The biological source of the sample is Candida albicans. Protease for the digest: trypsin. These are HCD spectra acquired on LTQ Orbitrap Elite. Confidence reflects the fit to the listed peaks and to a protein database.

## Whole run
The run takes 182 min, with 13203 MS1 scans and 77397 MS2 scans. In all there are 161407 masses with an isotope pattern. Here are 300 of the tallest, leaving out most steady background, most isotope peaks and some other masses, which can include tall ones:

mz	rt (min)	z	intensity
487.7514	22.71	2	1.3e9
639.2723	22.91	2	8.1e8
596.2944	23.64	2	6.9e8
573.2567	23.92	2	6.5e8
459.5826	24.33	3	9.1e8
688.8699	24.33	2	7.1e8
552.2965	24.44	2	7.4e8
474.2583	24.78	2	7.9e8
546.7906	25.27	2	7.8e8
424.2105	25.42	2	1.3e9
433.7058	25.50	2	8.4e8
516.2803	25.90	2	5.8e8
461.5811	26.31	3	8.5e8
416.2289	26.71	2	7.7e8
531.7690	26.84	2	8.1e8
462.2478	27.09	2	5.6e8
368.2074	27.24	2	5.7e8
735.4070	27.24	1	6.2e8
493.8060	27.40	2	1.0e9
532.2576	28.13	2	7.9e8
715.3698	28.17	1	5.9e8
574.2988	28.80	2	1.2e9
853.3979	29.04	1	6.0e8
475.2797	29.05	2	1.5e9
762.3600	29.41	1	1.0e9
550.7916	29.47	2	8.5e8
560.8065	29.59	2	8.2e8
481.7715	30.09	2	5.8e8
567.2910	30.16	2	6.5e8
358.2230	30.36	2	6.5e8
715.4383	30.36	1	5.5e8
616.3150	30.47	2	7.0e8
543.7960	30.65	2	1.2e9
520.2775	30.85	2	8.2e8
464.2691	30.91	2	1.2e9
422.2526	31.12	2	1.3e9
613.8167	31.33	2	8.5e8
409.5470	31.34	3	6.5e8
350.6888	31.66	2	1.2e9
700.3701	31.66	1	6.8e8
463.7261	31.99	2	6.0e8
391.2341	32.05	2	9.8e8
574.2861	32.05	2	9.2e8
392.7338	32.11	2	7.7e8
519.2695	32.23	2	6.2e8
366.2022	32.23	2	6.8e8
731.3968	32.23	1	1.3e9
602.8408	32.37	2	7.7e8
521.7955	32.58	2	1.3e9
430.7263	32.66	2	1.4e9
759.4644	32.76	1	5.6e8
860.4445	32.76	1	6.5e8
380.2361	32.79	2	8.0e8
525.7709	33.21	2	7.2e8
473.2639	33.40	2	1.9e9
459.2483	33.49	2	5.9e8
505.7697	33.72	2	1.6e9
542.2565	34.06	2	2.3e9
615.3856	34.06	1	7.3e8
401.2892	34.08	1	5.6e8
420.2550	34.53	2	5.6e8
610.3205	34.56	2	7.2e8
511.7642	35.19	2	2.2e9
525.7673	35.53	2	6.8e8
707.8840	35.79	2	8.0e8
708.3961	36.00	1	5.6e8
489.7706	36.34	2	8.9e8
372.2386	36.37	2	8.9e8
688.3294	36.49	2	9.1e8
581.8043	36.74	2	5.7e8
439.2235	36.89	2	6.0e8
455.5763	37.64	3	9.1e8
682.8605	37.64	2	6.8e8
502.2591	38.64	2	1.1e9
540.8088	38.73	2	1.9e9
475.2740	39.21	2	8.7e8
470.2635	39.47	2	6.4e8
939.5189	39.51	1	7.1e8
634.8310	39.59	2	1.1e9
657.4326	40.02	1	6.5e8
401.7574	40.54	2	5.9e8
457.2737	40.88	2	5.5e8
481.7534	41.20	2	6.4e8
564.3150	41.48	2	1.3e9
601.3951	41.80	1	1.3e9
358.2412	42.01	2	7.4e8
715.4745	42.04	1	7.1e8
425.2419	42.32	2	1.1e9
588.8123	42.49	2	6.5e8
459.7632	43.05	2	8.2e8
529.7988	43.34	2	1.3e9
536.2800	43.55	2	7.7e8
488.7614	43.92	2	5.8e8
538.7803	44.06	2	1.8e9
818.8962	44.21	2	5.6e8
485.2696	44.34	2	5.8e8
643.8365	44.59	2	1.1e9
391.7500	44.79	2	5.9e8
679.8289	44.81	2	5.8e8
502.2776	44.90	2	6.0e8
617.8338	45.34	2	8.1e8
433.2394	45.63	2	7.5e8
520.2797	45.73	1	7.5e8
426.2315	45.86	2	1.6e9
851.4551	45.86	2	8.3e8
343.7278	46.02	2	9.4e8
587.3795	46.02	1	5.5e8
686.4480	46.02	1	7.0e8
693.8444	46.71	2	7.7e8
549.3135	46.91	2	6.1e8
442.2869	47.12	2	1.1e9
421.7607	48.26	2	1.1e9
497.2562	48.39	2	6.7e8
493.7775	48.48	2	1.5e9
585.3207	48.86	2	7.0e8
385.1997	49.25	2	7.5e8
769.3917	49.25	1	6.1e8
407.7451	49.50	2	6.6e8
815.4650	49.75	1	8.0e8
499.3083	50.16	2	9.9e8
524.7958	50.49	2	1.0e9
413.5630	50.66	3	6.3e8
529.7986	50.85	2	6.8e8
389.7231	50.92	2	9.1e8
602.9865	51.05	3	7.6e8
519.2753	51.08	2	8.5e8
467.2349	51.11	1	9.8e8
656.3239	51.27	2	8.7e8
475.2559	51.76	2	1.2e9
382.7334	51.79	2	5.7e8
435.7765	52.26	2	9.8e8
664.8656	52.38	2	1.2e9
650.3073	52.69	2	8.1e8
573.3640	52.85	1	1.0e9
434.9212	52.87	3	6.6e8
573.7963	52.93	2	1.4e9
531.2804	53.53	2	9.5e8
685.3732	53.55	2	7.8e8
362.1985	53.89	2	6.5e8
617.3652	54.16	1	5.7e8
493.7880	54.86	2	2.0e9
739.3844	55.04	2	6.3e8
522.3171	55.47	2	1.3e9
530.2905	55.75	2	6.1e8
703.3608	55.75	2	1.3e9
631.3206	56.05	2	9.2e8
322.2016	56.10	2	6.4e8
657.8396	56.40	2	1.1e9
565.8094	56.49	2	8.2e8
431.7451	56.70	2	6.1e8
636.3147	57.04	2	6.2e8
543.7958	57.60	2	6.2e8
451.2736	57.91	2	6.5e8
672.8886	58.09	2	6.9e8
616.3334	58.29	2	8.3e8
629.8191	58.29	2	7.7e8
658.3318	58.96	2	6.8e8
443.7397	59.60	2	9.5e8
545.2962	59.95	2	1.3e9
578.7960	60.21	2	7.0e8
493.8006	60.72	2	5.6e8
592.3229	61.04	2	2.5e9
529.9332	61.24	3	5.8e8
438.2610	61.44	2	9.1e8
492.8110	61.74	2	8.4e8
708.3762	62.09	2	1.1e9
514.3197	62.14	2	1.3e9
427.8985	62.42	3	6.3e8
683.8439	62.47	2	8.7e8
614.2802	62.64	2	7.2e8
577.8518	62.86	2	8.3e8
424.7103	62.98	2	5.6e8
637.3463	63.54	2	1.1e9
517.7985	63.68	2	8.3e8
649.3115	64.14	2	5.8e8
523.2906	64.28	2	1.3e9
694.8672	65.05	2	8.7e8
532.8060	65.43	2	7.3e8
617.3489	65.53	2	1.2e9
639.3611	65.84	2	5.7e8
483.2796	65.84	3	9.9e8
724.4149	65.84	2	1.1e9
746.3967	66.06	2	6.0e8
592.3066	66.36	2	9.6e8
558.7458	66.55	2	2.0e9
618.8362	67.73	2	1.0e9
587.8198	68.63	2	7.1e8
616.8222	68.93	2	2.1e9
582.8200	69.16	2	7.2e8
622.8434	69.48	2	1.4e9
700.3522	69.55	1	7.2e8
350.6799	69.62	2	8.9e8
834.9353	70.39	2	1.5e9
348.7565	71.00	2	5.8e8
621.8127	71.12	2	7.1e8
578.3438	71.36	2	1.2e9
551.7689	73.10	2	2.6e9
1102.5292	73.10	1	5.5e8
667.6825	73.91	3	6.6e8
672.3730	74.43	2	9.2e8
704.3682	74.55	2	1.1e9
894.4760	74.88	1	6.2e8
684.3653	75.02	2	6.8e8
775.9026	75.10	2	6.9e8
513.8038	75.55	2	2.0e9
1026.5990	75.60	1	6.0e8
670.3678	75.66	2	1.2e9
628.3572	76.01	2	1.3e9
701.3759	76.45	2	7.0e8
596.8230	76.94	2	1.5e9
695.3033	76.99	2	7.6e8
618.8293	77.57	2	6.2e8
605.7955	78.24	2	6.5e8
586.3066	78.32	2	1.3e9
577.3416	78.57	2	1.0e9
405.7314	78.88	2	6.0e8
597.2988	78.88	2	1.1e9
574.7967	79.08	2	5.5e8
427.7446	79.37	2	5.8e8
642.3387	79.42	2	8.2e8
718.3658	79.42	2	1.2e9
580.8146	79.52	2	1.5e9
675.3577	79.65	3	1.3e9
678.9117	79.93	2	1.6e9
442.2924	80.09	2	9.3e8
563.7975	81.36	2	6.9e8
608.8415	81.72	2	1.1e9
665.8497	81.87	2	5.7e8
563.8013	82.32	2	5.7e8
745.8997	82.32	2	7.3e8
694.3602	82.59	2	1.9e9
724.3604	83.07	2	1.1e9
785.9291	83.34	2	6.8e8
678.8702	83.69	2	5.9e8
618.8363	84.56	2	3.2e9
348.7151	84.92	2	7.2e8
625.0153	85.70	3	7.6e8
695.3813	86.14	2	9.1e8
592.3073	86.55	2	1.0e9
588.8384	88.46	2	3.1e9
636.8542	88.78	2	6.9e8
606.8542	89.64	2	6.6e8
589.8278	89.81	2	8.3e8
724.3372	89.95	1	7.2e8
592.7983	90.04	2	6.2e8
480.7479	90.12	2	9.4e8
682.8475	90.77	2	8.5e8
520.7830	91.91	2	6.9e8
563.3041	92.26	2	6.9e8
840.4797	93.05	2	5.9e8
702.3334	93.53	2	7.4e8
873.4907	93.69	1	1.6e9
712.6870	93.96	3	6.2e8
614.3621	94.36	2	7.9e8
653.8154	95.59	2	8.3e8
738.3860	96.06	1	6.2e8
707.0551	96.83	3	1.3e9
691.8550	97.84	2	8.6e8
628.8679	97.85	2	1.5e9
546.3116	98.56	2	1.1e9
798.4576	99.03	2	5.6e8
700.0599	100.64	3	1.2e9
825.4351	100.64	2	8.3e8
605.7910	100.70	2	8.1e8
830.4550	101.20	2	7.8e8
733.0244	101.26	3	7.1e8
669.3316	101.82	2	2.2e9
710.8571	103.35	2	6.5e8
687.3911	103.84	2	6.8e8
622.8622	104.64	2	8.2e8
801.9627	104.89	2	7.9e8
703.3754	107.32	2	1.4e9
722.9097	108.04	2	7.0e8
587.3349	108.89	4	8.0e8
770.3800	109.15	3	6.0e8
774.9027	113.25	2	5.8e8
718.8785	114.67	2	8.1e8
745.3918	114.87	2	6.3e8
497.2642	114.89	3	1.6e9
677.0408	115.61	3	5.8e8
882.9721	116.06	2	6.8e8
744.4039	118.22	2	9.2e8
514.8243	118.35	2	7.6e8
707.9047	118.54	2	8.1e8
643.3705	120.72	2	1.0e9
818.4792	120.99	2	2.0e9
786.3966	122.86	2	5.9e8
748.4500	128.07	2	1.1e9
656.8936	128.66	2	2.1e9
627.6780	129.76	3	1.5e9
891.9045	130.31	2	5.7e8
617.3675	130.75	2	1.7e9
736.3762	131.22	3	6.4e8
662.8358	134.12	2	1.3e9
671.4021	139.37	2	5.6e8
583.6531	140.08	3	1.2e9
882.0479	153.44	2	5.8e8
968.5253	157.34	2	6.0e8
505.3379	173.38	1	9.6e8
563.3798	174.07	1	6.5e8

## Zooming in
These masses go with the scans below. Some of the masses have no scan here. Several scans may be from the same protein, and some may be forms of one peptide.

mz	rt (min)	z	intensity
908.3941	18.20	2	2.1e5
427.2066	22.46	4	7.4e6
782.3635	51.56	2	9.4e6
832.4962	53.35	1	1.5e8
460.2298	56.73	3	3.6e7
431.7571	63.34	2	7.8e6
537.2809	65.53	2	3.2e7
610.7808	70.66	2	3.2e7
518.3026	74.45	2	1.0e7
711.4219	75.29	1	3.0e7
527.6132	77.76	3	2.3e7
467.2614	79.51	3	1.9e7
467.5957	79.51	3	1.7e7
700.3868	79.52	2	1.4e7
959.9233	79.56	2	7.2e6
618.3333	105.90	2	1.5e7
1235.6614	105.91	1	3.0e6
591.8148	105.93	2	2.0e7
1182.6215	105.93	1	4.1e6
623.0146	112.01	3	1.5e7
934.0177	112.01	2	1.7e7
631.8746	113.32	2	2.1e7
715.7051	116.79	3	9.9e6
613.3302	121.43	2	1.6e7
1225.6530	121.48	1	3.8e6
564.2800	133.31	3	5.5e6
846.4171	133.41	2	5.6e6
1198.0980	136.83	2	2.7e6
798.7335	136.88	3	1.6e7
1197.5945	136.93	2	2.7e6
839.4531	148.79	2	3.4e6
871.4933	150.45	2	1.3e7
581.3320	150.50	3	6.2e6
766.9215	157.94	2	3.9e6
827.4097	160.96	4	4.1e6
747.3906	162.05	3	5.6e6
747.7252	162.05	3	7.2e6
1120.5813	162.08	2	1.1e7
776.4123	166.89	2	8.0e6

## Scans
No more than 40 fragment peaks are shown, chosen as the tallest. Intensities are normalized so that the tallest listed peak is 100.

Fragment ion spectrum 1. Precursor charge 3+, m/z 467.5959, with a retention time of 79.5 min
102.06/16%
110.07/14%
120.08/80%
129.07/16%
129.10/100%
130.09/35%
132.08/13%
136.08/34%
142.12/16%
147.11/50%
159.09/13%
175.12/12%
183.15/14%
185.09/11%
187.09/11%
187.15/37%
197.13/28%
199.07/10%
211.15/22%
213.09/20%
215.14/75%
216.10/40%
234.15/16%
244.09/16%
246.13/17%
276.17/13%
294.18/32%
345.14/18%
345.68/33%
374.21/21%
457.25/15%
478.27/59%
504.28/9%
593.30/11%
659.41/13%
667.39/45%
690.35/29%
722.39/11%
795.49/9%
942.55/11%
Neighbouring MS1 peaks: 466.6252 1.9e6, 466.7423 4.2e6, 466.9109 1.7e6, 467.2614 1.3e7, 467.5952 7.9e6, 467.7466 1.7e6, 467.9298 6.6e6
Peak identities: [(129.10, "y1-H2O"), (120.08, "F immonium"), (215.14, "b2"), (147.11, "y1"), (667.39, "y5"), (216.10, "int TN"), (187.15, "a2"), (130.09, "y1-NH3"), (136.08, "Y immonium"), (294.18, "y2"), (197.13, "b2-H2O"), (211.15, "int PL"), (374.21, "int PLY"), (345.14, "int TNE"), (102.06, "E immonium"), (244.09, "int NE"), (457.25, "y3"), (183.15, "int PL-CO"), (276.17, "y2-H2O"), (942.55, "y7"), (795.49, "y6")]
Call: ITNEFKPLYFK selected as M+1
Match probability: 0.99

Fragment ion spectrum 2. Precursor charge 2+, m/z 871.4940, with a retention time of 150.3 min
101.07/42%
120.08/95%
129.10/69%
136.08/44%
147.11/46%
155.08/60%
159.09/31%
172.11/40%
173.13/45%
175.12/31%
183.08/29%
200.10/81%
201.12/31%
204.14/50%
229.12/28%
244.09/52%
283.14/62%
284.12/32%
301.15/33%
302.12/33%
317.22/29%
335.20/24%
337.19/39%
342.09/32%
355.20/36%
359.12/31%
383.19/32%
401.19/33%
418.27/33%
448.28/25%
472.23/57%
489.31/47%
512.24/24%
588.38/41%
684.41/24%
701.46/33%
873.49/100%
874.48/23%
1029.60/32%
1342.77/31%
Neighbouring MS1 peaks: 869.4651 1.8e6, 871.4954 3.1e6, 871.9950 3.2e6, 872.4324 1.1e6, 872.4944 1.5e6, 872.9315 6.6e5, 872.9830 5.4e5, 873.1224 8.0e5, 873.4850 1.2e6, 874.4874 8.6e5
Peak identities: [(200.10, "b2"), (129.10, "y1-H2O"), (283.14, "b3-H2O"), (204.14, "y2"), (489.31, "y5"), (147.11, "y1"), (173.13, "int TV-CO"), (101.07, "a1"), (588.38, "y6"), (172.11, "a2"), (301.15, "b3"), (418.27, "y4"), (701.46, "y7"), (1029.60, "y10"), (284.12, "b3-NH3"), (383.19, "b4-NH3"), (1342.77, "y13"), (201.12, "int TV"), (183.08, "b2-NH3"), (317.22, "y3"), (229.12, "int VE"), (512.24, "b5-NH3")]
Call: QATVEALDNVIVATLGK
Match probability: 0.99

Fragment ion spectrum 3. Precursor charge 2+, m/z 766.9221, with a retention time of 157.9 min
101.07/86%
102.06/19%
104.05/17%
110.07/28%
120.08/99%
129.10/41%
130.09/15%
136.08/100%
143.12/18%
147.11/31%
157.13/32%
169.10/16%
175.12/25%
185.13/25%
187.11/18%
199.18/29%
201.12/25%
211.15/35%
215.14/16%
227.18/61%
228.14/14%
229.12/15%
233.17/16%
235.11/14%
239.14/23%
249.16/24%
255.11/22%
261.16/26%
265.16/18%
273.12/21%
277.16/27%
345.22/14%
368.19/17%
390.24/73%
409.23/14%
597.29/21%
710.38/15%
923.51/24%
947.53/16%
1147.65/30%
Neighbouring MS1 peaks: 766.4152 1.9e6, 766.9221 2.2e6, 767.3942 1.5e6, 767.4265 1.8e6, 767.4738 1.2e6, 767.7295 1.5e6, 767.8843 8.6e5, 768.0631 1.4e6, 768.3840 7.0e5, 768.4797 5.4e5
Peak identities: [(101.07, "Q immonium"), (129.10, "y1-H2O"), (147.11, "y1"), (1147.65, "y10"), (255.11, "b3-H2O"), (273.12, "b3"), (102.06, "E immonium"), (104.05, "M immonium"), (368.19, "b4-H2O"), (947.53, "y8"), (130.09, "y1-NH3")]
Call: GSQISLLNIMSELK
Match probability: 0.90

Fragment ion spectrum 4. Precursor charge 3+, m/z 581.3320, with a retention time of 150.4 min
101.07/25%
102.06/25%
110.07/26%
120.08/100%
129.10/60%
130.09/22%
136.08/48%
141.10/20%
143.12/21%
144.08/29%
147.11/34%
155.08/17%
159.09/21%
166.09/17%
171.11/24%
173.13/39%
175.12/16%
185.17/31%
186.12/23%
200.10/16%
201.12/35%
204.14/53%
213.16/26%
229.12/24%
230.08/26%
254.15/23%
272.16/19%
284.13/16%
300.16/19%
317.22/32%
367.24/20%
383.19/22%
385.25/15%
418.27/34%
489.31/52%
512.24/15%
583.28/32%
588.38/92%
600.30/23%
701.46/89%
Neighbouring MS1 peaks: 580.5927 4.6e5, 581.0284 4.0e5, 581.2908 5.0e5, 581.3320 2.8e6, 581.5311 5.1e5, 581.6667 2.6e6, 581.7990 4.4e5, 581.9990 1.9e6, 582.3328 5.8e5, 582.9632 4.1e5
Same neutral mass as scan 2, at another charge and at about the same time. Shared peaks include that scan's b2, y1, y2, y3, y4, y5, y6 and y7.
Peak identities: [(588.38, "y6"), (701.46, "y7"), (129.10, "y1-H2O"), (204.14, "y2"), (489.31, "y5"), (201.12, "y4-NH3++"), (147.11, "y1"), (418.27, "y4"), (583.28, "b6-NH3"), (317.22, "y3"), (185.17, "int VI-CO"), (213.16, "int VI"), (230.08, "int DN"), (101.07, "a1"), (102.06, "E immonium"), (171.11, "int VA"), (229.12, "int VE"), (600.30, "b6"), (186.12, "y2-H2O"), (130.09, "y1-NH3"), (383.19, "b4-NH3"), (143.12, "int VA-CO"), (300.16, "int VEA"), (200.10, "b2"), (284.13, "b3-NH3"), (385.25, "int IVAT")]
Call: QATVEALDNVIVATLGK
Match probability: 0.99

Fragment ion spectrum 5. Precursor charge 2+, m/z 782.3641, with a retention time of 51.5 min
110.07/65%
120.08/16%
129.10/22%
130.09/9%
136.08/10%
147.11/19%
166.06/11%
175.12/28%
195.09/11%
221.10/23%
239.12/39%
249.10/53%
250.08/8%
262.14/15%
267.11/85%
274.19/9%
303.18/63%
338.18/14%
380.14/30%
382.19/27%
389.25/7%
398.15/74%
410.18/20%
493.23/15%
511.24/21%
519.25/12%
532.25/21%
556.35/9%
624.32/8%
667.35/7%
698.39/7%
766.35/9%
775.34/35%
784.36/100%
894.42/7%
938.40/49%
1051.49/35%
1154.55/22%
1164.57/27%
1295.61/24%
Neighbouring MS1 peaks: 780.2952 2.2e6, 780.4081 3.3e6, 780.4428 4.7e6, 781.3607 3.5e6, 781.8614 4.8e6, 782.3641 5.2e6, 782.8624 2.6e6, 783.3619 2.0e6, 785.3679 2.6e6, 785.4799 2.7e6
Peak identities: [(110.07, "H immonium"), (382.19, "a4"), (129.10, "y1-H2O"), (1154.55, "y10"), (410.18, "b4"), (147.11, "y1"), (120.08, "F immonium"), (262.14, "y2"), (519.25, "y5"), (136.08, "Y immonium"), (766.35, "b7-NH3"), (130.09, "y1-NH3"), (894.42, "y8")]
Call: ASNHPYLFDGAEDK
Match probability: 0.90
Probably co-isolated: EHMLLYGADNDQR, charge 2, m/z 781.36; its peaks: y1 175.12, b2 267.11, y2 303.18, b3 398.15, b4 511.24, y4 532.25, b5 624.32, y7 775.34, y8 938.40, y9 1051.49, y10 1164.57, y11 1295.61

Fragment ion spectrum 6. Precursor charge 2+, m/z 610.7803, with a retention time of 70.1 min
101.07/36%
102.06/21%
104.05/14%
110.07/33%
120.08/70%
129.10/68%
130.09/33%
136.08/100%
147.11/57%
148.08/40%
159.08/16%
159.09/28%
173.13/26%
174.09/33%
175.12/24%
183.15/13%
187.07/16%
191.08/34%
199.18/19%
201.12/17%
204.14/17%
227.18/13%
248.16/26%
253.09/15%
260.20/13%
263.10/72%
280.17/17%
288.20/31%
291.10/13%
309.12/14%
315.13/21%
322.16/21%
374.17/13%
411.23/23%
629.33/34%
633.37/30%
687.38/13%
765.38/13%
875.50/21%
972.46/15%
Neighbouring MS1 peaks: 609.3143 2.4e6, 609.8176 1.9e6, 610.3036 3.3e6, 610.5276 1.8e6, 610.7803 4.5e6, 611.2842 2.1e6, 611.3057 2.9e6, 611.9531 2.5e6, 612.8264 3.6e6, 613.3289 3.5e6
Peak identities: [(175.12, "y1"), (102.06, "a1"), (104.05, "M immonium")]
Call: EDLEAMDIER
Match probability: 0.25

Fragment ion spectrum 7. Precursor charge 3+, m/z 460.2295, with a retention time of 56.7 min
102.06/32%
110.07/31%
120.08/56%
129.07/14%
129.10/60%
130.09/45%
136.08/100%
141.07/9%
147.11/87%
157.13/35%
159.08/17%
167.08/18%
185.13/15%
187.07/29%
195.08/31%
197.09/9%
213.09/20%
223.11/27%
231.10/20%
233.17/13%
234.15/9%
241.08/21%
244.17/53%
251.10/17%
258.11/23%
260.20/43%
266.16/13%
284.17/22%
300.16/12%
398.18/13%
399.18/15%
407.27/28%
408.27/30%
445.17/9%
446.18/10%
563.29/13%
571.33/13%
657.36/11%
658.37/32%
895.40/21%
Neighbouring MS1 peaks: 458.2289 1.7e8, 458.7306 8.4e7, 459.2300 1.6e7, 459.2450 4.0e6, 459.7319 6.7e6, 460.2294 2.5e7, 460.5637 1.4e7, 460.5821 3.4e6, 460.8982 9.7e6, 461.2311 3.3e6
Peak identities: [(136.08, "Y immonium"), (147.11, "y1"), (129.10, "y1-H2O"), (130.09, "y1-NH3"), (157.13, "a2"), (102.06, "E immonium"), (110.07, "H immonium"), (258.11, "int ADA"), (284.17, "y2"), (895.40, "y7"), (185.13, "b2"), (266.16, "y2-H2O"), (300.16, "b3")]
Call: LADALSTEMYHK
Match probability: 0.90

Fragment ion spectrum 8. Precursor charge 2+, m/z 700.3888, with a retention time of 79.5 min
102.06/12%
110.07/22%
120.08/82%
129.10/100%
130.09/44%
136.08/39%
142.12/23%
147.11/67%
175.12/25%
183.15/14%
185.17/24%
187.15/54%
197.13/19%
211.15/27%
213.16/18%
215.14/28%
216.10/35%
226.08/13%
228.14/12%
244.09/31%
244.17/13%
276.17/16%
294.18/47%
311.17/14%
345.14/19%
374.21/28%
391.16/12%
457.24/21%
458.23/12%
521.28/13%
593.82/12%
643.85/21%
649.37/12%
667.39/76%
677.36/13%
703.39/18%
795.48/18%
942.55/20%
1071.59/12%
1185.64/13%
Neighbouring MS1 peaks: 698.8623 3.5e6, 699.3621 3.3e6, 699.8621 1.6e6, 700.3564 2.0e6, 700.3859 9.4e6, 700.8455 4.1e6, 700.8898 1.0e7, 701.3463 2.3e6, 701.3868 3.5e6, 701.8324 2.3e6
Peak identities: [(129.10, "y1-H2O"), (120.08, "F immonium"), (667.39, "y5"), (147.11, "y1"), (187.15, "a2"), (294.18, "y2"), (130.09, "y1-NH3"), (136.08, "Y immonium"), (216.10, "int TN"), (244.09, "int NE"), (374.21, "int PLY"), (215.14, "b2"), (211.15, "int PL"), (457.24, "y3"), (643.85, "y10++"), (942.55, "y7"), (197.13, "b2-H2O"), (345.14, "int TNE"), (795.48, "y6"), (276.17, "y2-H2O"), (183.15, "int PL-CO"), (311.17, "b3-H2O"), (1185.64, "y9"), (521.28, "int PLYF"), (226.08, "int NE-H2O"), (391.16, "int NEF"), (102.06, "E immonium"), (458.23, "b4"), (1071.59, "y8")]
Call: ITNEFKPLYFK
Match probability: 0.99

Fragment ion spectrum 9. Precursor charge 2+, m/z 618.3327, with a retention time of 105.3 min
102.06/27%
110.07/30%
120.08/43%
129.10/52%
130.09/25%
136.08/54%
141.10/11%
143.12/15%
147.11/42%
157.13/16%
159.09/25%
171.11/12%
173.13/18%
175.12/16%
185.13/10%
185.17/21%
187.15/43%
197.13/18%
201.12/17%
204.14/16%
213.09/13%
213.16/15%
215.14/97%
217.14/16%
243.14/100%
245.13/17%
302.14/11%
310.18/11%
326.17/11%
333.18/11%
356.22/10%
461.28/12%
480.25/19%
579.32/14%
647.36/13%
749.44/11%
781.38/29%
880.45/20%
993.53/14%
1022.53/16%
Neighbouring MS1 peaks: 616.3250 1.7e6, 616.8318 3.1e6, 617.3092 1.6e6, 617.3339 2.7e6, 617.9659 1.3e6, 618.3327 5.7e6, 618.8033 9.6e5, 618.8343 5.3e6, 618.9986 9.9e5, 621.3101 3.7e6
Peak identities: [(243.14, "b2"), (215.14, "a2"), (129.10, "y1-H2O"), (120.08, "F immonium"), (147.11, "y1"), (781.38, "y7"), (102.06, "E immonium"), (130.09, "y1-NH3"), (185.17, "int IV-CO"), (880.45, "y8"), (480.25, "y4"), (204.14, "y2"), (213.16, "int IV"), (993.53, "y9"), (579.32, "y5"), (333.18, "y3"), (302.14, "int VSD"), (356.22, "b3")]
Call: LEIVSDVFEGK
Match probability: 0.99

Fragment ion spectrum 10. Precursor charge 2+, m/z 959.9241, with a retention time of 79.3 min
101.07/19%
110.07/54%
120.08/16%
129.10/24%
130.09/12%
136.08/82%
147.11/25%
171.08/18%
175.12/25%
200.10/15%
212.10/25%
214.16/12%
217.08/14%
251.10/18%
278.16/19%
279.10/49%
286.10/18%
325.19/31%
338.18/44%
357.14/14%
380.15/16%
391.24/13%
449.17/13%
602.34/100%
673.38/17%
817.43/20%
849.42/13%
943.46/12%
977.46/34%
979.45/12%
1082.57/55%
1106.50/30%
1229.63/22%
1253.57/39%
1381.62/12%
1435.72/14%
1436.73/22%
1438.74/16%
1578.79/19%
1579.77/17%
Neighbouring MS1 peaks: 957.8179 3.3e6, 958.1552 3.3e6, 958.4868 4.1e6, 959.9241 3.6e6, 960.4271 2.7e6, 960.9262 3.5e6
Peak identities: [(602.34, "y5"), (136.08, "Y immonium"), (279.10, "b2"), (1253.57, "y11"), (977.46, "y9"), (325.19, "int PNL"), (1106.50, "y10"), (147.11, "y1"), (212.10, "int PN"), (129.10, "y1-H2O"), (817.43, "y8"), (101.07, "Q immonium"), (278.16, "y2"), (251.10, "a2"), (673.38, "y6"), (380.15, "b3"), (120.08, "F immonium"), (200.10, "int AQ"), (217.08, "int DT"), (449.17, "b4-H2O"), (391.24, "y3"), (130.09, "y1-NH3"), (1381.62, "y12")]
Call: YDTSAQFEC(cam)GSAPNLMK
Match probability: 0.99

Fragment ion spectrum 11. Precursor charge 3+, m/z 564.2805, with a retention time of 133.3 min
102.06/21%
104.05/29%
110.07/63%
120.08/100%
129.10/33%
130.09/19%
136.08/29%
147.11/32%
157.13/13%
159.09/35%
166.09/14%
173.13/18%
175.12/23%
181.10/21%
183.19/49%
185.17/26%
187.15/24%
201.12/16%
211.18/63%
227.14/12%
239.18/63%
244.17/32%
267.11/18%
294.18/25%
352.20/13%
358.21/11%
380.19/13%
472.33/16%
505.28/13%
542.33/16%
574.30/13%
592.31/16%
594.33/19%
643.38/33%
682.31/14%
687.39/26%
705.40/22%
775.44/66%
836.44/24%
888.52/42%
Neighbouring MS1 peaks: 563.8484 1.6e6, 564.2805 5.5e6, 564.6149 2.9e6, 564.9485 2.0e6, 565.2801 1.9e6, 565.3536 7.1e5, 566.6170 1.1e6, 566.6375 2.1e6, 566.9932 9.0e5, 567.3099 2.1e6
Peak identities: [(120.08, "F immonium"), (110.07, "H immonium"), (159.09, "W immonium"), (129.10, "y1-H2O"), (147.11, "y1"), (104.05, "M immonium"), (294.18, "y2"), (187.15, "a2"), (102.06, "E immonium"), (594.33, "b5"), (130.09, "y1-NH3"), (682.31, "y10++"), (352.20, "int TIH"), (380.19, "int IHE")]
Call: ITIHEIMEDEWFK
Match probability: 0.90

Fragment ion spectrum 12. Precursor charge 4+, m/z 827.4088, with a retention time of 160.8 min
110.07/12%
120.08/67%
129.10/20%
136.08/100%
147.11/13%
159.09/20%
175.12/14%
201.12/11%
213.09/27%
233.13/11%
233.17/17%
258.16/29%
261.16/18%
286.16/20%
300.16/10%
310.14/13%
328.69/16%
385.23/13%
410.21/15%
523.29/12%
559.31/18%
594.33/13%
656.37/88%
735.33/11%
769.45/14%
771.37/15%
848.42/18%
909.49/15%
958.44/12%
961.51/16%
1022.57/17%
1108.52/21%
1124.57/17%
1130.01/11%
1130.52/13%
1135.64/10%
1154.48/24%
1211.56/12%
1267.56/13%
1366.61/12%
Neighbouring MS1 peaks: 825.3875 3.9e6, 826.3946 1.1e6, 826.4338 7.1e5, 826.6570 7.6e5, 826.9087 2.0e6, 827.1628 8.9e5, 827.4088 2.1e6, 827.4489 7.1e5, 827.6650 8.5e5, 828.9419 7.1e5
Peak identities: [(136.08, "Y immonium"), (656.37, "y6"), (120.08, "F immonium"), (213.09, "int PD"), (129.10, "y1-H2O"), (159.09, "W immonium"), (559.31, "y5"), (328.69, "y6++"), (769.45, "y7"), (310.14, "int PPD"), (385.23, "y7++"), (147.11, "y1"), (594.33, "b5"), (110.07, "H immonium"), (1211.56, "b10"), (958.44, "b15++"), (201.12, "int LS"), (1130.01, "b18++")]
Call: ITIHEIMEDEWFKQDMPDYLLPPDLSK selected as M+3
Match probability: 0.90

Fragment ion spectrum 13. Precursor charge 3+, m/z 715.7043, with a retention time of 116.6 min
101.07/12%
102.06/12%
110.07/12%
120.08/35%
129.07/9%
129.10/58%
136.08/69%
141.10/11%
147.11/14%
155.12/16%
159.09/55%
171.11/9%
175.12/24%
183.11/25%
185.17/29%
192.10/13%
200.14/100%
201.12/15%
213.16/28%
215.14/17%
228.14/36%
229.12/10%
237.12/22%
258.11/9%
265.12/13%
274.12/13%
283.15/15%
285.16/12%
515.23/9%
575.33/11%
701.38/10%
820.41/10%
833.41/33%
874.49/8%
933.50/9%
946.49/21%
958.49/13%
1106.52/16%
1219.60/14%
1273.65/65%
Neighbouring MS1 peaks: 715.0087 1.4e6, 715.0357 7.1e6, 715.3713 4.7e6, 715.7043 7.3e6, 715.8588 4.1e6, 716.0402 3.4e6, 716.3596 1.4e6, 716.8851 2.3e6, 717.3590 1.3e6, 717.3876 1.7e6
Peak identities: [(200.14, "a2"), (1273.65, "y10"), (159.09, "W immonium"), (228.14, "b2"), (175.12, "y1"), (958.49, "y16++"), (102.06, "E immonium"), (285.16, "b3"), (575.33, "y4"), (701.38, "y11++")]
Call: NLGAEWAKPTEEELWTIR selected as M+2
Match probability: 0.90

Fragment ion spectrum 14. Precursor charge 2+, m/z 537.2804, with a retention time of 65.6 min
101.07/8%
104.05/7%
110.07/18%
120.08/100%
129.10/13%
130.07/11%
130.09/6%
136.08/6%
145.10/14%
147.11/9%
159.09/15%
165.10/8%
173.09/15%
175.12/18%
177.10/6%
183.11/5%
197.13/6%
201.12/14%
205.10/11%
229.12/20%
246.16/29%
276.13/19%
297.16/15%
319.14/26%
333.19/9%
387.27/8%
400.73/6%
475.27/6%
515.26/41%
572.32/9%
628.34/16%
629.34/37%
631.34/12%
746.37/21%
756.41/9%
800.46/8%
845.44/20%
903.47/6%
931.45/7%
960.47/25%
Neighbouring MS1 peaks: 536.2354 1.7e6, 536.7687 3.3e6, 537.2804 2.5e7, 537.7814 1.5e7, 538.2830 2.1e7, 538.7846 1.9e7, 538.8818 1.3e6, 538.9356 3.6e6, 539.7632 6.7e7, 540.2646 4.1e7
Peak identities: [(960.47, "y8"), (746.37, "y6"), (845.44, "y7"), (229.12, "b2"), (175.12, "y1"), (201.12, "a2"), (631.34, "y5"), (387.27, "y3")]
Call: IDVDEDVIR
Match probability: 0.99

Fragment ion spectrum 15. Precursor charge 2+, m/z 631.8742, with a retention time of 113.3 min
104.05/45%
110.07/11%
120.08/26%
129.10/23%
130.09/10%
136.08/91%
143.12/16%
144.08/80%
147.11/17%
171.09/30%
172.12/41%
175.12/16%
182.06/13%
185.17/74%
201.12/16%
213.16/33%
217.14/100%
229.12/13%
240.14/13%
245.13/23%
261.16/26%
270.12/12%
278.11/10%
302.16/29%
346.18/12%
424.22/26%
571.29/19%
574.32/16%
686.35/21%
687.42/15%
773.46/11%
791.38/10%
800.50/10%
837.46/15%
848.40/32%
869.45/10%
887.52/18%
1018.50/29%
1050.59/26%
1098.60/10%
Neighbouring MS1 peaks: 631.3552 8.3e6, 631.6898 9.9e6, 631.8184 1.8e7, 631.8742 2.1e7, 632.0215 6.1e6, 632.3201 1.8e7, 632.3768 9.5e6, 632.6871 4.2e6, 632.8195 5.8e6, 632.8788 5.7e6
Peak identities: [(136.08, "Y immonium"), (185.17, "a2"), (213.16, "b2"), (1050.59, "y9"), (129.10, "y1-H2O"), (887.52, "y8"), (147.11, "y1"), (574.32, "y5"), (800.50, "y7"), (130.09, "y1-NH3")]
Call: LVYSLLANELK
Match probability: 0.99
Probably co-isolated: MLGLGGYFYGGK, charge 2, m/z 631.82; its peaks: b2 245.13, y3 261.16, b3 302.16, y4 424.22, y5 571.29, y7 791.38, y8 848.40, y10 1018.50

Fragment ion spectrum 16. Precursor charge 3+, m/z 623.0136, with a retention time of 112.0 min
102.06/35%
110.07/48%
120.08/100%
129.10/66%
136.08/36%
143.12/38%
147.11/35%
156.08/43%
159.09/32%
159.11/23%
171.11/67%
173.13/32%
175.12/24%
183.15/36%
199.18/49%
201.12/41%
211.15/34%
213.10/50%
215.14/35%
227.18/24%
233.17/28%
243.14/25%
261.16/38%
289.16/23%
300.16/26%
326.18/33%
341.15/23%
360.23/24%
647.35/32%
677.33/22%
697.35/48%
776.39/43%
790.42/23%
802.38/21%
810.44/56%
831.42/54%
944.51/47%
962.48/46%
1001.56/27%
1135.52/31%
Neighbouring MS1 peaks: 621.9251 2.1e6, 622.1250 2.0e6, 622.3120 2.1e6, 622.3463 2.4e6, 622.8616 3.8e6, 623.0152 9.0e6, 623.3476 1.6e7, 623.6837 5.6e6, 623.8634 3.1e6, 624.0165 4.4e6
Peak identities: [(129.10, "y1-H2O"), (810.44, "b7"), (831.42, "y7"), (697.35, "b6"), (944.51, "y8"), (201.12, "a2"), (147.11, "y1"), (102.06, "E immonium"), (360.23, "y3"), (341.15, "int PEN")]
Call: DLKPENLLLDDQLNVK
Match probability: 0.90

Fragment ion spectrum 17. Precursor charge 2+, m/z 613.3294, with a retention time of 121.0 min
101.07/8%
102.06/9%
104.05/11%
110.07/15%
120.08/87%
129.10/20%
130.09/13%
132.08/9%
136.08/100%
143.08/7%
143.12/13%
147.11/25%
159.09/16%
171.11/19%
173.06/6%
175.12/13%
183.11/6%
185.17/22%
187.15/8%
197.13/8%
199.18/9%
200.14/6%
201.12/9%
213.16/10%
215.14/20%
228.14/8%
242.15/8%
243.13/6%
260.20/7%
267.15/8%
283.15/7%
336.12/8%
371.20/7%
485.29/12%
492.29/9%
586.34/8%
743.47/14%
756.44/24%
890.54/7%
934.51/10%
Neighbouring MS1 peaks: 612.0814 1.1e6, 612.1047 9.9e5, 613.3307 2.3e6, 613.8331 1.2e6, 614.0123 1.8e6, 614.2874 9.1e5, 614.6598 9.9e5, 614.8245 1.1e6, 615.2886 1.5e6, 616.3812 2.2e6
Peak identities: [(136.08, "Y immonium"), (120.08, "F immonium"), (147.11, "y1"), (129.10, "y1-H2O"), (743.47, "y7"), (130.09, "y1-NH3"), (102.06, "E immonium"), (336.12, "b3"), (260.20, "y2"), (371.20, "int GELA"), (890.54, "y8"), (173.06, "b2")]
Call: GDYFGELALIK
Match probability: 0.99

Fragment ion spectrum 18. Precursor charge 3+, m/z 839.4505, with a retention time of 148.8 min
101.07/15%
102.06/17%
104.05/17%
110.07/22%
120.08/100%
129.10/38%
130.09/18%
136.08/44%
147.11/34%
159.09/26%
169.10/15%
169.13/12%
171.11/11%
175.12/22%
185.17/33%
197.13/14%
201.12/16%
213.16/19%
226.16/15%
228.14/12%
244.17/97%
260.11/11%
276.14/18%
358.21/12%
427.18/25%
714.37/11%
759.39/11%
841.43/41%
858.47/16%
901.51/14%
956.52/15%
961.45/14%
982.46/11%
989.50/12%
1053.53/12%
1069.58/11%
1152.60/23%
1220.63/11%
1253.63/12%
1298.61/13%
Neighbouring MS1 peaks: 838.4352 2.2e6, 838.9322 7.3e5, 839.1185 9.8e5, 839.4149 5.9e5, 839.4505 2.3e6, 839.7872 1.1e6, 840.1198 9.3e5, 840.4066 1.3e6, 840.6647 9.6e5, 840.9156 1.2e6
Peak identities: nothing assigned
Call: unidentified

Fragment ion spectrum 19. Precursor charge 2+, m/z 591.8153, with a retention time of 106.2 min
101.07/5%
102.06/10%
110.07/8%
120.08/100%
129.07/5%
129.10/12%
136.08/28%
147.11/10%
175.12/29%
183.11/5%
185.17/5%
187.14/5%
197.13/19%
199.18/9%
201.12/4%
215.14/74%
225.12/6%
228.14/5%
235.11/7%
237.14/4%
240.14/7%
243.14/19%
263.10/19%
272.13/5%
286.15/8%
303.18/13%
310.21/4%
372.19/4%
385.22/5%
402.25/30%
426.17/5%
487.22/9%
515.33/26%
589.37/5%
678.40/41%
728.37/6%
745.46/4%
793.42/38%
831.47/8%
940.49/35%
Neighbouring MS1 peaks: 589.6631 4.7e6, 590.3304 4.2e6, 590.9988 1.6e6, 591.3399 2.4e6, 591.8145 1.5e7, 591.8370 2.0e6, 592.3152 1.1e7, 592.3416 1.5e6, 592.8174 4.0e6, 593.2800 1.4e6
Peak identities: [(120.08, "F immonium"), (215.14, "a2"), (678.40, "y5"), (793.42, "y6"), (940.49, "y7"), (402.25, "y3"), (175.12, "y1"), (136.08, "Y immonium"), (515.33, "y4"), (263.10, "int FD"), (243.14, "b2"), (303.18, "y2"), (102.06, "a1"), (487.22, "b4-H2O"), (286.15, "y2-NH3"), (235.11, "int FD-CO"), (225.12, "b2-H2O"), (228.14, "int VQ"), (426.17, "int FDY"), (101.07, "Q immonium"), (385.22, "y3-NH3"), (372.19, "b3-H2O")]
Call: ELFDYIVQR
Match probability: 0.99

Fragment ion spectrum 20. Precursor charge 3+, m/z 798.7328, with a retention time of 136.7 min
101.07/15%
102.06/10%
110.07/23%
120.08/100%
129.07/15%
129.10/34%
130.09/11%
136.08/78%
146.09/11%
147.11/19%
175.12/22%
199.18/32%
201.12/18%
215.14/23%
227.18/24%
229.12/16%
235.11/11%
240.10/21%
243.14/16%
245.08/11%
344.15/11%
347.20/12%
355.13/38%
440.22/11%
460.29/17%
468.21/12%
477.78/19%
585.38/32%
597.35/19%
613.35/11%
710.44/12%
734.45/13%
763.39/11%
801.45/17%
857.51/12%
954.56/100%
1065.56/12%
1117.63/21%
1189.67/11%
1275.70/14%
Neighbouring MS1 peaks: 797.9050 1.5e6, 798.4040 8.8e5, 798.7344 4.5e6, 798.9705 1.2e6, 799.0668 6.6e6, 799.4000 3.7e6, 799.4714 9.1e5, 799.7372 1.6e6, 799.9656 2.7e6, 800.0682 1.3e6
Peak identities: [(120.08, "F immonium"), (954.56, "y8"), (136.08, "Y immonium"), (355.13, "b3-NH3"), (110.07, "H immonium"), (175.12, "y1"), (240.10, "b2-NH3"), (1117.63, "y9"), (477.78, "y8++"), (597.35, "y5"), (201.12, "int DL-CO"), (460.29, "y4"), (229.12, "int DL"), (101.07, "a1"), (1275.70, "y11"), (710.44, "y6"), (857.51, "y7"), (347.20, "y3"), (468.21, "b4-NH3"), (245.08, "int DE"), (344.15, "int DLD"), (235.11, "int SF"), (102.06, "E immonium")]
Call: QQDLDEVGSFSAYPFLHLATR
Match probability: 0.90

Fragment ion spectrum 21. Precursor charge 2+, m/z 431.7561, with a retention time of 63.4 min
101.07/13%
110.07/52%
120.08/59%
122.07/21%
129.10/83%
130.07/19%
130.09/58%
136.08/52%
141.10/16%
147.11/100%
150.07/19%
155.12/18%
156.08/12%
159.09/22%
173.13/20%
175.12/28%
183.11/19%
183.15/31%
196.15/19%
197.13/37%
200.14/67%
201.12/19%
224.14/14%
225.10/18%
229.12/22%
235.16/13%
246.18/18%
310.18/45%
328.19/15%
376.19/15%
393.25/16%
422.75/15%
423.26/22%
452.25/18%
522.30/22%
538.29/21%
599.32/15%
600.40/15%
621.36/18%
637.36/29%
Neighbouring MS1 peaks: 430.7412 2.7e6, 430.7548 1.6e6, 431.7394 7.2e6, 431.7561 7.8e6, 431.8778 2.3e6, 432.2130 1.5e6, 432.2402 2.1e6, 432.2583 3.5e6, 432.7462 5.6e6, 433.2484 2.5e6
Peak identities: [(147.11, "y1"), (129.10, "y1-H2O"), (120.08, "F immonium"), (130.09, "y1-NH3"), (522.30, "y4"), (621.36, "y5"), (452.25, "b4-H2O"), (246.18, "y2"), (393.25, "y3"), (376.19, "int VEF"), (599.32, "b5-H2O"), (422.75, "precursor-H2O++"), (224.14, "b2-H2O"), (101.07, "a1")]
Call: QLVEFVK
Match probability: 0.99

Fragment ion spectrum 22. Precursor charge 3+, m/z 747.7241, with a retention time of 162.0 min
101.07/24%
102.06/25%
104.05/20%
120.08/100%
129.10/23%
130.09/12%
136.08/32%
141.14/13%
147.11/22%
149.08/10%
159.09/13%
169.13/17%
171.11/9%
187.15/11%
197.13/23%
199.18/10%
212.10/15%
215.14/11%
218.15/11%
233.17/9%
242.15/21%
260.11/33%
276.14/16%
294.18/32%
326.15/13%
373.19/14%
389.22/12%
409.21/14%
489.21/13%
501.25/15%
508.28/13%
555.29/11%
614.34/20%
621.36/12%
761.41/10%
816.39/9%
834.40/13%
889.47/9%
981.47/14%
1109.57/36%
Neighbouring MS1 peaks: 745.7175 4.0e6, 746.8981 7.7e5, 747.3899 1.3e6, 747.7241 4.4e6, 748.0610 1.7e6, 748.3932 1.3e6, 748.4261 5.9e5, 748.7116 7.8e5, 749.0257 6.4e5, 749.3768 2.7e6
Peak identities: [(120.08, "F immonium"), (1109.57, "y9"), (260.11, "b2"), (294.18, "y2"), (136.08, "Y immonium"), (102.06, "E immonium"), (101.07, "Q immonium"), (129.10, "y1-H2O"), (147.11, "y1"), (242.15, "int QI"), (614.34, "b5"), (104.05, "M immonium"), (276.14, "int FQ"), (501.25, "b4"), (212.10, "int PN"), (409.21, "y3"), (373.19, "b3"), (489.21, "int PNNY"), (508.28, "y4"), (326.15, "int PNN"), (621.36, "y5"), (130.09, "y1-NH3"), (389.22, "int QLF"), (555.29, "y9++"), (761.41, "b6"), (889.47, "b7")]
Call: MQIQLFQLEPNNYLVDFK selected as M+1
Match probability: 0.99

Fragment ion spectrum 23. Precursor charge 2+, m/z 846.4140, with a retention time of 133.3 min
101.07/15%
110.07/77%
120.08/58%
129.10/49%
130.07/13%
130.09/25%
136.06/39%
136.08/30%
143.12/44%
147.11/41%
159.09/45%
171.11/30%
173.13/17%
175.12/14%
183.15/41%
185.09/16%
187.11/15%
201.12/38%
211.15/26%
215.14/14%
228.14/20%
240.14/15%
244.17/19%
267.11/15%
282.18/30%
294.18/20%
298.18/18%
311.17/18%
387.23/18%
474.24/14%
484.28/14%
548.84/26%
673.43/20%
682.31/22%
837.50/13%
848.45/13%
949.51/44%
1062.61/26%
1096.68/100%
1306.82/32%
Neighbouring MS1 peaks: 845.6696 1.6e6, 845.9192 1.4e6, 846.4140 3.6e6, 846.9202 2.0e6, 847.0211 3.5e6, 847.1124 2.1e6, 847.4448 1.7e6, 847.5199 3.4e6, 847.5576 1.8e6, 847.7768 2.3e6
Peak identities: [(110.07, "H immonium"), (120.08, "F immonium"), (129.10, "y1-H2O"), (159.09, "W immonium"), (147.11, "y1"), (130.09, "y1-NH3"), (682.31, "y10++"), (294.18, "y2"), (215.14, "b2")]
Call: ITIHEIMEDEWFK selected as M+1
Match probability: 0.40

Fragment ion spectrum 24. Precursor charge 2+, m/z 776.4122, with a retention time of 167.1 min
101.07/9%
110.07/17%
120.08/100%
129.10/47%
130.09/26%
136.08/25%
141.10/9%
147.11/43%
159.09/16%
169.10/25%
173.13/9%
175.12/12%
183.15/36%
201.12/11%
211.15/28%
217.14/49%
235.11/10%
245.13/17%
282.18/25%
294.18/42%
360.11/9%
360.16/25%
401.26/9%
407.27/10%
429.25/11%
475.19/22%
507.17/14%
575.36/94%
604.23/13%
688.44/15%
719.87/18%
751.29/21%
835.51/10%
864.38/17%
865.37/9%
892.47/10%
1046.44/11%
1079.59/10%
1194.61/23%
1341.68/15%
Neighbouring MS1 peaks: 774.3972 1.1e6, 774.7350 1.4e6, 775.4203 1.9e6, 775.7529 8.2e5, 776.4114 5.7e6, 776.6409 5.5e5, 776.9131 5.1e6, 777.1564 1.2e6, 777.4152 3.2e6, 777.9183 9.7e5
Peak identities: [(120.08, "F immonium"), (575.36, "y5"), (217.14, "int PF-CO"), (129.10, "y1-H2O"), (147.11, "y1"), (294.18, "y2"), (183.15, "a2"), (211.15, "b2"), (130.09, "y1-NH3"), (282.18, "int IPA"), (360.16, "int PFD"), (169.10, "int PA"), (1194.61, "y10"), (475.19, "int PFDD"), (719.87, "y12++"), (245.13, "int PF"), (864.38, "b7"), (1341.68, "y11"), (688.44, "y6"), (507.17, "int FDDE"), (604.23, "int PFDDE"), (429.25, "int FIPA"), (1079.59, "y9"), (835.51, "y7"), (407.27, "y3"), (360.11, "int DDE"), (141.10, "int PA-CO")]
Call: LPFDDEFIPALFK
Match probability: 0.99

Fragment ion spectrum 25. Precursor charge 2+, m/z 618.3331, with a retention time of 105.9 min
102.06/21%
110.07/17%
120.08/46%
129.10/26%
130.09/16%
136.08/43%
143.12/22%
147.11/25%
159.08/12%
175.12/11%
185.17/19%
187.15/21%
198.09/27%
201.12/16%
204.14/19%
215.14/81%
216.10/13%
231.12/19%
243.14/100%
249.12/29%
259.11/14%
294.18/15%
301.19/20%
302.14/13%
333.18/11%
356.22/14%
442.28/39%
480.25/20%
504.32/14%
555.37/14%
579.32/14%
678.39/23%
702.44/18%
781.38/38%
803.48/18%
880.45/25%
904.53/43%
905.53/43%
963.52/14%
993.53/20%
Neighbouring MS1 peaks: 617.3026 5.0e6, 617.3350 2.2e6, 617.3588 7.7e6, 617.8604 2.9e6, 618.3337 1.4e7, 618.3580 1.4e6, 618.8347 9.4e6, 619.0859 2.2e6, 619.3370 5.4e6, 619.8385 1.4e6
The same precursor as scan 9. Recurring here: scan 9's y1, y2, y3, y4, y5, y7, y8 and y9.
Peak identities: [(243.14, "b2"), (215.14, "a2"), (120.08, "F immonium"), (781.38, "y7"), (129.10, "y1-H2O"), (147.11, "y1"), (880.45, "y8"), (102.06, "E immonium"), (480.25, "y4"), (993.53, "y9"), (204.14, "y2"), (130.09, "y1-NH3"), (356.22, "b3"), (579.32, "y5"), (302.14, "int VSD"), (333.18, "y3")]
Call: LEIVSDVFEGK
Match probability: 0.99
Probably co-isolated: ASGITTFIPIGR, charge 2, m/z 616.86; its peaks: b2 159.08, y1 175.12, b3 216.10, y4 442.28, y5 555.37, y6 702.44, y7 803.48, y8 904.53

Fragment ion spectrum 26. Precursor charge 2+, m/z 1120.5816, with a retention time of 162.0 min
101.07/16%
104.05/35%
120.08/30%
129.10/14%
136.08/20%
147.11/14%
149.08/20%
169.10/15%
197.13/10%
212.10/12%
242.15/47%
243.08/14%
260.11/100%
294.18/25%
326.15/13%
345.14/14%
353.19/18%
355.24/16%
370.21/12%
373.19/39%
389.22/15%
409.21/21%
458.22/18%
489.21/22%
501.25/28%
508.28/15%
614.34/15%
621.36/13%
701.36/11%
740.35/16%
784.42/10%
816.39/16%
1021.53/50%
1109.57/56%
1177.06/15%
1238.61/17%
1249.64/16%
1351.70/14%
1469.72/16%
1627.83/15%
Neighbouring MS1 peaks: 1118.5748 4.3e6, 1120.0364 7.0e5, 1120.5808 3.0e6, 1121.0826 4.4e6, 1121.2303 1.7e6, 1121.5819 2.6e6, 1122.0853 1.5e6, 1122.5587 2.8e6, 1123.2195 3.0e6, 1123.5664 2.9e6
Peak identities: [(260.11, "b2"), (1109.57, "y9"), (242.15, "int QI"), (373.19, "b3"), (104.05, "M immonium"), (120.08, "F immonium"), (501.25, "b4"), (294.18, "y2"), (489.21, "int PNNY"), (409.21, "y3"), (136.08, "Y immonium"), (1238.61, "y10"), (355.24, "int IQL"), (101.07, "Q immonium"), (389.22, "int QLF"), (508.28, "y4"), (614.34, "b5"), (147.11, "y1"), (243.08, "b2-NH3"), (129.10, "y1-H2O"), (1351.70, "y11"), (621.36, "y5"), (326.15, "int PNN"), (370.21, "int QIQ"), (212.10, "int PN"), (701.36, "int PNNYLV"), (784.42, "y6")]
Call: MQIQLFQLEPNNYLVDFK
Match probability: 0.99

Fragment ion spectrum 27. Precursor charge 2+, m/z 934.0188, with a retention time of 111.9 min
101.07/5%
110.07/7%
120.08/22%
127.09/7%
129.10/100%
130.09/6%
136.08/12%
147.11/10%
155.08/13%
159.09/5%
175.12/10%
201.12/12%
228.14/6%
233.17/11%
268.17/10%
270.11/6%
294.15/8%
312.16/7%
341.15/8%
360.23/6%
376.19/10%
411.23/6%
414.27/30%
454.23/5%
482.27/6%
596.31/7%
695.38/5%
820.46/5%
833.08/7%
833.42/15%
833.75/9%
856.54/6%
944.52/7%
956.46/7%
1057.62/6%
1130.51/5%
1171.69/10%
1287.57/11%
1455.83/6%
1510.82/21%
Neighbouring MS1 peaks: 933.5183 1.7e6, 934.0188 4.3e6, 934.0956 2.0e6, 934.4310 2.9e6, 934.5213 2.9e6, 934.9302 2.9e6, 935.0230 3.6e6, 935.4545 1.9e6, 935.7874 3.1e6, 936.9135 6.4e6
The same neutral mass as scan 16, in a different charge state and at about the same time. The peaks in common include scan 16's y1, y3 and y8.
Peak identities: [(129.10, "y1-H2O"), (1510.82, "y13"), (201.12, "a2"), (147.11, "y1"), (944.52, "y8"), (360.23, "y3"), (130.09, "y1-NH3"), (101.07, "Q immonium")]
Call: DLKPENLLLDDQLNVK
Match probability: 0.90

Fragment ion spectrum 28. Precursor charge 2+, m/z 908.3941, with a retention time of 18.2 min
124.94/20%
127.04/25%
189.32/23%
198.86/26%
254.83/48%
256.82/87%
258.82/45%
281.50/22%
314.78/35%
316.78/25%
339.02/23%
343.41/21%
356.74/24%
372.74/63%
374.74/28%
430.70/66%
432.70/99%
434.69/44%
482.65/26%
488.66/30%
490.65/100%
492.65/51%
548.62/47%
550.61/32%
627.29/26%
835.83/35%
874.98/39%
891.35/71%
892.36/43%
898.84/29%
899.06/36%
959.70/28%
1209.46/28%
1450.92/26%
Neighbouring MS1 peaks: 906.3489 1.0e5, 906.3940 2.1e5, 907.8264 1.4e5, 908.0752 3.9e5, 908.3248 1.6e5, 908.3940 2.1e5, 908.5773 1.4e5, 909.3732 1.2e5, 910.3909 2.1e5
Peak identities: nothing assigned
Call: not identified

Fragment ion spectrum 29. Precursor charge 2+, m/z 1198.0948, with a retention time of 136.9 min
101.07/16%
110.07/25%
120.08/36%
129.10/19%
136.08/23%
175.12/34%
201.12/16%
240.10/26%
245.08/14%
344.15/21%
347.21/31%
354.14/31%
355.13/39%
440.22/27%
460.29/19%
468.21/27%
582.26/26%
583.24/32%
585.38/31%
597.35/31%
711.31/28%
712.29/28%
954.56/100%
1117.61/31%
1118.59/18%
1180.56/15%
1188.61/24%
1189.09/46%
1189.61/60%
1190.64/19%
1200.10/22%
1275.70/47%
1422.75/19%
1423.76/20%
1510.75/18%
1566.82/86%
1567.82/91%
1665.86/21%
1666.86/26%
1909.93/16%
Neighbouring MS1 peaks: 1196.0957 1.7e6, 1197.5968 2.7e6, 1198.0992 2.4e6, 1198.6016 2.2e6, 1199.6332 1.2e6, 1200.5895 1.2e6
Peak identities: [(954.56, "y8"), (1567.82, "y14 13C"), (1566.82, "y14"), (1275.70, "y11"), (1189.09, "precursor-NH3++"), (355.13, "b3-NH3"), (120.08, "F immonium"), (175.12, "y1"), (583.24, "b5-NH3"), (347.21, "y3"), (597.35, "y5"), (354.14, "b3-H2O"), (1117.61, "y9"), (711.31, "b6-H2O"), (712.29, "b6-NH3"), (468.21, "b4-NH3"), (582.26, "b5-H2O"), (1666.86, "y15 13C"), (240.10, "b2-NH3"), (110.07, "H immonium"), (1188.61, "precursor-H2O++"), (136.08, "Y immonium"), (1665.86, "y15"), (344.15, "int DLD"), (1423.76, "y12 13C"), (460.29, "y4"), (1422.75, "y12"), (101.07, "a1"), (1909.93, "y17"), (245.08, "int DE")]
Call: QQDLDEVGSFSAYPFLHLATR selected as M+1
Match probability: 0.99

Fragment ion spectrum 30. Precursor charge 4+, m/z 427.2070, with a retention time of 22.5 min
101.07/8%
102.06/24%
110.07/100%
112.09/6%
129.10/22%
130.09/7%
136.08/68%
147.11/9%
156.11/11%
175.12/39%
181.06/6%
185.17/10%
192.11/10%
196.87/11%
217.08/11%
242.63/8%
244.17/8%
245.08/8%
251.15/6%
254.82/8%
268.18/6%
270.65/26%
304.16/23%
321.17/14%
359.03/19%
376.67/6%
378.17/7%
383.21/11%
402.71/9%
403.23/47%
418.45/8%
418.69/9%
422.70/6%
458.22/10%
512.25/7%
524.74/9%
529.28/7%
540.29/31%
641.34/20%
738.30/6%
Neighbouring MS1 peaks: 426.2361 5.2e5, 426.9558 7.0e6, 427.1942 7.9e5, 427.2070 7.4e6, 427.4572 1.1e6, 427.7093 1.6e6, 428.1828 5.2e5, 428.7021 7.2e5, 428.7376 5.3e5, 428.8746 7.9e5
Peak identities: [(110.07, "H immonium"), (136.08, "Y immonium"), (403.23, "y3"), (175.12, "y1"), (540.29, "y4"), (270.65, "y4++"), (102.06, "E immonium"), (304.16, "y2"), (641.34, "y5"), (321.17, "y5++"), (383.21, "b3-NH3"), (217.08, "int DE-CO"), (458.22, "y7-H2O++"), (192.11, "b3-NH3++"), (402.71, "y6++"), (524.74, "y8++"), (101.07, "Q immonium"), (245.08, "int DE"), (512.25, "b4-NH3"), (529.28, "b4"), (378.17, "b6-NH3++"), (422.70, "precursor-NH3++++"), (112.09, "R-NH3 immonium"), (268.18, "b2-NH3")]
Call: KRDEQDEYTHVER selected as M+1
Match probability: 0.99

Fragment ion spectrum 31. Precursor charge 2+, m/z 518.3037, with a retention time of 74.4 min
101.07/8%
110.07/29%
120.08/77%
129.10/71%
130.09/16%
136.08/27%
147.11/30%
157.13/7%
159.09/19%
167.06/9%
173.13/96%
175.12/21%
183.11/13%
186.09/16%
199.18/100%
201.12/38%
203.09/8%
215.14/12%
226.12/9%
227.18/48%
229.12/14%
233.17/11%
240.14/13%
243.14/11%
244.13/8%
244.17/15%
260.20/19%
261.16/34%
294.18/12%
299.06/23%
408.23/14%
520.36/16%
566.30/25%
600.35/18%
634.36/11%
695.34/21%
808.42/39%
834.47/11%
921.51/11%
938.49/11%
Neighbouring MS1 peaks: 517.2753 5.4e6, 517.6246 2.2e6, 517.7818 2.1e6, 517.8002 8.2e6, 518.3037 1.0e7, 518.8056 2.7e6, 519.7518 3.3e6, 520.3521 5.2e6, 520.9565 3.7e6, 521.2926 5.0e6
Peak identities: [(199.18, "a2"), (120.08, "F immonium"), (129.10, "y1-H2O"), (227.18, "b2"), (808.42, "y7"), (261.16, "y2"), (147.11, "y1"), (566.30, "y5"), (695.34, "y6"), (130.09, "y1-NH3"), (408.23, "y3"), (215.14, "int LE-CO"), (921.51, "y8"), (243.14, "int LE"), (244.13, "y2-NH3")]
Call: ILLEGTFNK selected as M+1
Match probability: 0.99

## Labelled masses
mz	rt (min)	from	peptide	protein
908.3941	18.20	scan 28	unknown	-
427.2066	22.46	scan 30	KRDEQDEYTHVER selected as M+1	Polyadenylate-binding protein, cytoplasmic and nuclear (A0A8H6C0E5)
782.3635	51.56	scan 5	ASNHPYLFDGAEDK	Polyadenylate-binding protein, cytoplasmic and nuclear (A0A8H6C0E5)
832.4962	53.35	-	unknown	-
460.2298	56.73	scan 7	LADALSTEMYHK	BCY1
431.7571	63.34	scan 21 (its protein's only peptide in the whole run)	QLVEFVK	Ubiquitin-specific protease (A0A1D8PCM4) (rests on one peptide)
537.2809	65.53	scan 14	IDVDEDVIR	SNF1
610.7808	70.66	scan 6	EDLEAMDIER (only a guess)	Polyadenylate-binding protein, cytoplasmic and nuclear (A0A8H6C0E5), if the peptide is right
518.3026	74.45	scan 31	ILLEGTFNK selected as M+1	BCY1
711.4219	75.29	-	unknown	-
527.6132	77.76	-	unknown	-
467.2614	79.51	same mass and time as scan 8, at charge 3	ITNEFKPLYFK	Uncharacterized protein (Q5AKW1)
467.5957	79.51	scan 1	ITNEFKPLYFK selected as M+1	Uncharacterized protein (Q5AKW1)
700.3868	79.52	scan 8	ITNEFKPLYFK	Uncharacterized protein (Q5AKW1)
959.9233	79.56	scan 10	YDTSAQFEC(cam)GSAPNLMK	SNF1
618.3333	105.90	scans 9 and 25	LEIVSDVFEGK	Uncharacterized protein (Q5AKW1)
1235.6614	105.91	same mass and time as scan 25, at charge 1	LEIVSDVFEGK	Uncharacterized protein (Q5AKW1)
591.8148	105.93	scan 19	ELFDYIVQR	SNF1
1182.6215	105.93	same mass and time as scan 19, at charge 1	ELFDYIVQR	SNF1
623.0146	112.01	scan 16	DLKPENLLLDDQLNVK	SNF1
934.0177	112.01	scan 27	DLKPENLLLDDQLNVK	SNF1
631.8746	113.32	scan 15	LVYSLLANELK	Uncharacterized protein (Q5AKW1)
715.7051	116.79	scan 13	NLGAEWAKPTEEELWTIR selected as M+2	SNF1
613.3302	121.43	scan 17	GDYFGELALIK	BCY1
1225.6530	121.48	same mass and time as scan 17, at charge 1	GDYFGELALIK	BCY1
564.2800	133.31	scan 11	ITIHEIMEDEWFK	a variant or close relative of SNF1
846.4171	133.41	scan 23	ITIHEIMEDEWFK selected as M+1 (only a guess)	a variant or close relative of SNF1, if the peptide is right
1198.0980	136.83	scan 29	QQDLDEVGSFSAYPFLHLATR selected as M+1	SNF1
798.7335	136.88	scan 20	QQDLDEVGSFSAYPFLHLATR	SNF1
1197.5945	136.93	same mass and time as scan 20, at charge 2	QQDLDEVGSFSAYPFLHLATR	SNF1
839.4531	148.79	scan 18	unknown	-
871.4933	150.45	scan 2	QATVEALDNVIVATLGK	BCY1
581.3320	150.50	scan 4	QATVEALDNVIVATLGK	BCY1
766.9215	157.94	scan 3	GSQISLLNIMSELK	Polyadenylate-binding protein, cytoplasmic and nuclear (A0A8H6C0E5)
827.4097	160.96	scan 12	ITIHEIMEDEWFKQDMPDYLLPPDLSK selected as M+3	a variant or close relative of SNF1
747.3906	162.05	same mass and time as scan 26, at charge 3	MQIQLFQLEPNNYLVDFK	a variant or close relative of SNF1
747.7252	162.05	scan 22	MQIQLFQLEPNNYLVDFK selected as M+1	a variant or close relative of SNF1
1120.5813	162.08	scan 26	MQIQLFQLEPNNYLVDFK	a variant or close relative of SNF1
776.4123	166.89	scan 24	LPFDDEFIPALFK	SNF1

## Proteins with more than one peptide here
- Scans 1, 8, 9, 15 and 25: 3 peptides of Uncharacterized protein (CAALFM_C113790CA, Q5AKW1). These scans cover residues 34-44, 71-81 and 89-99 of its 121 residues.
- Scans 2, 4, 7, 17 and 31: 4 peptides of cAMP-dependent protein kinase regulatory subunit (BCY1, Q9HEW1). These scans cover residues 317-325, 350-361, 399-409 and 414-430 of its 459 residues.
- Scans 3, 5 and 30: 3 peptides of Polyadenylate-binding protein, cytoplasmic and nuclear (FOB64_002522, A0A8H6C0E5). These scans cover residues 249-261, 611-624 and 626-639 of its 1965 residues. Scan 6 may belong here too.
- Scans 10, 11, 12, 13, 14, 16, 19, 20, 22, 24, 26, 27 and 29: 10 peptides of Carbon catabolite-derepressing protein kinase (SNF1, P52497) or of its close relatives. Scan 23 may belong here too.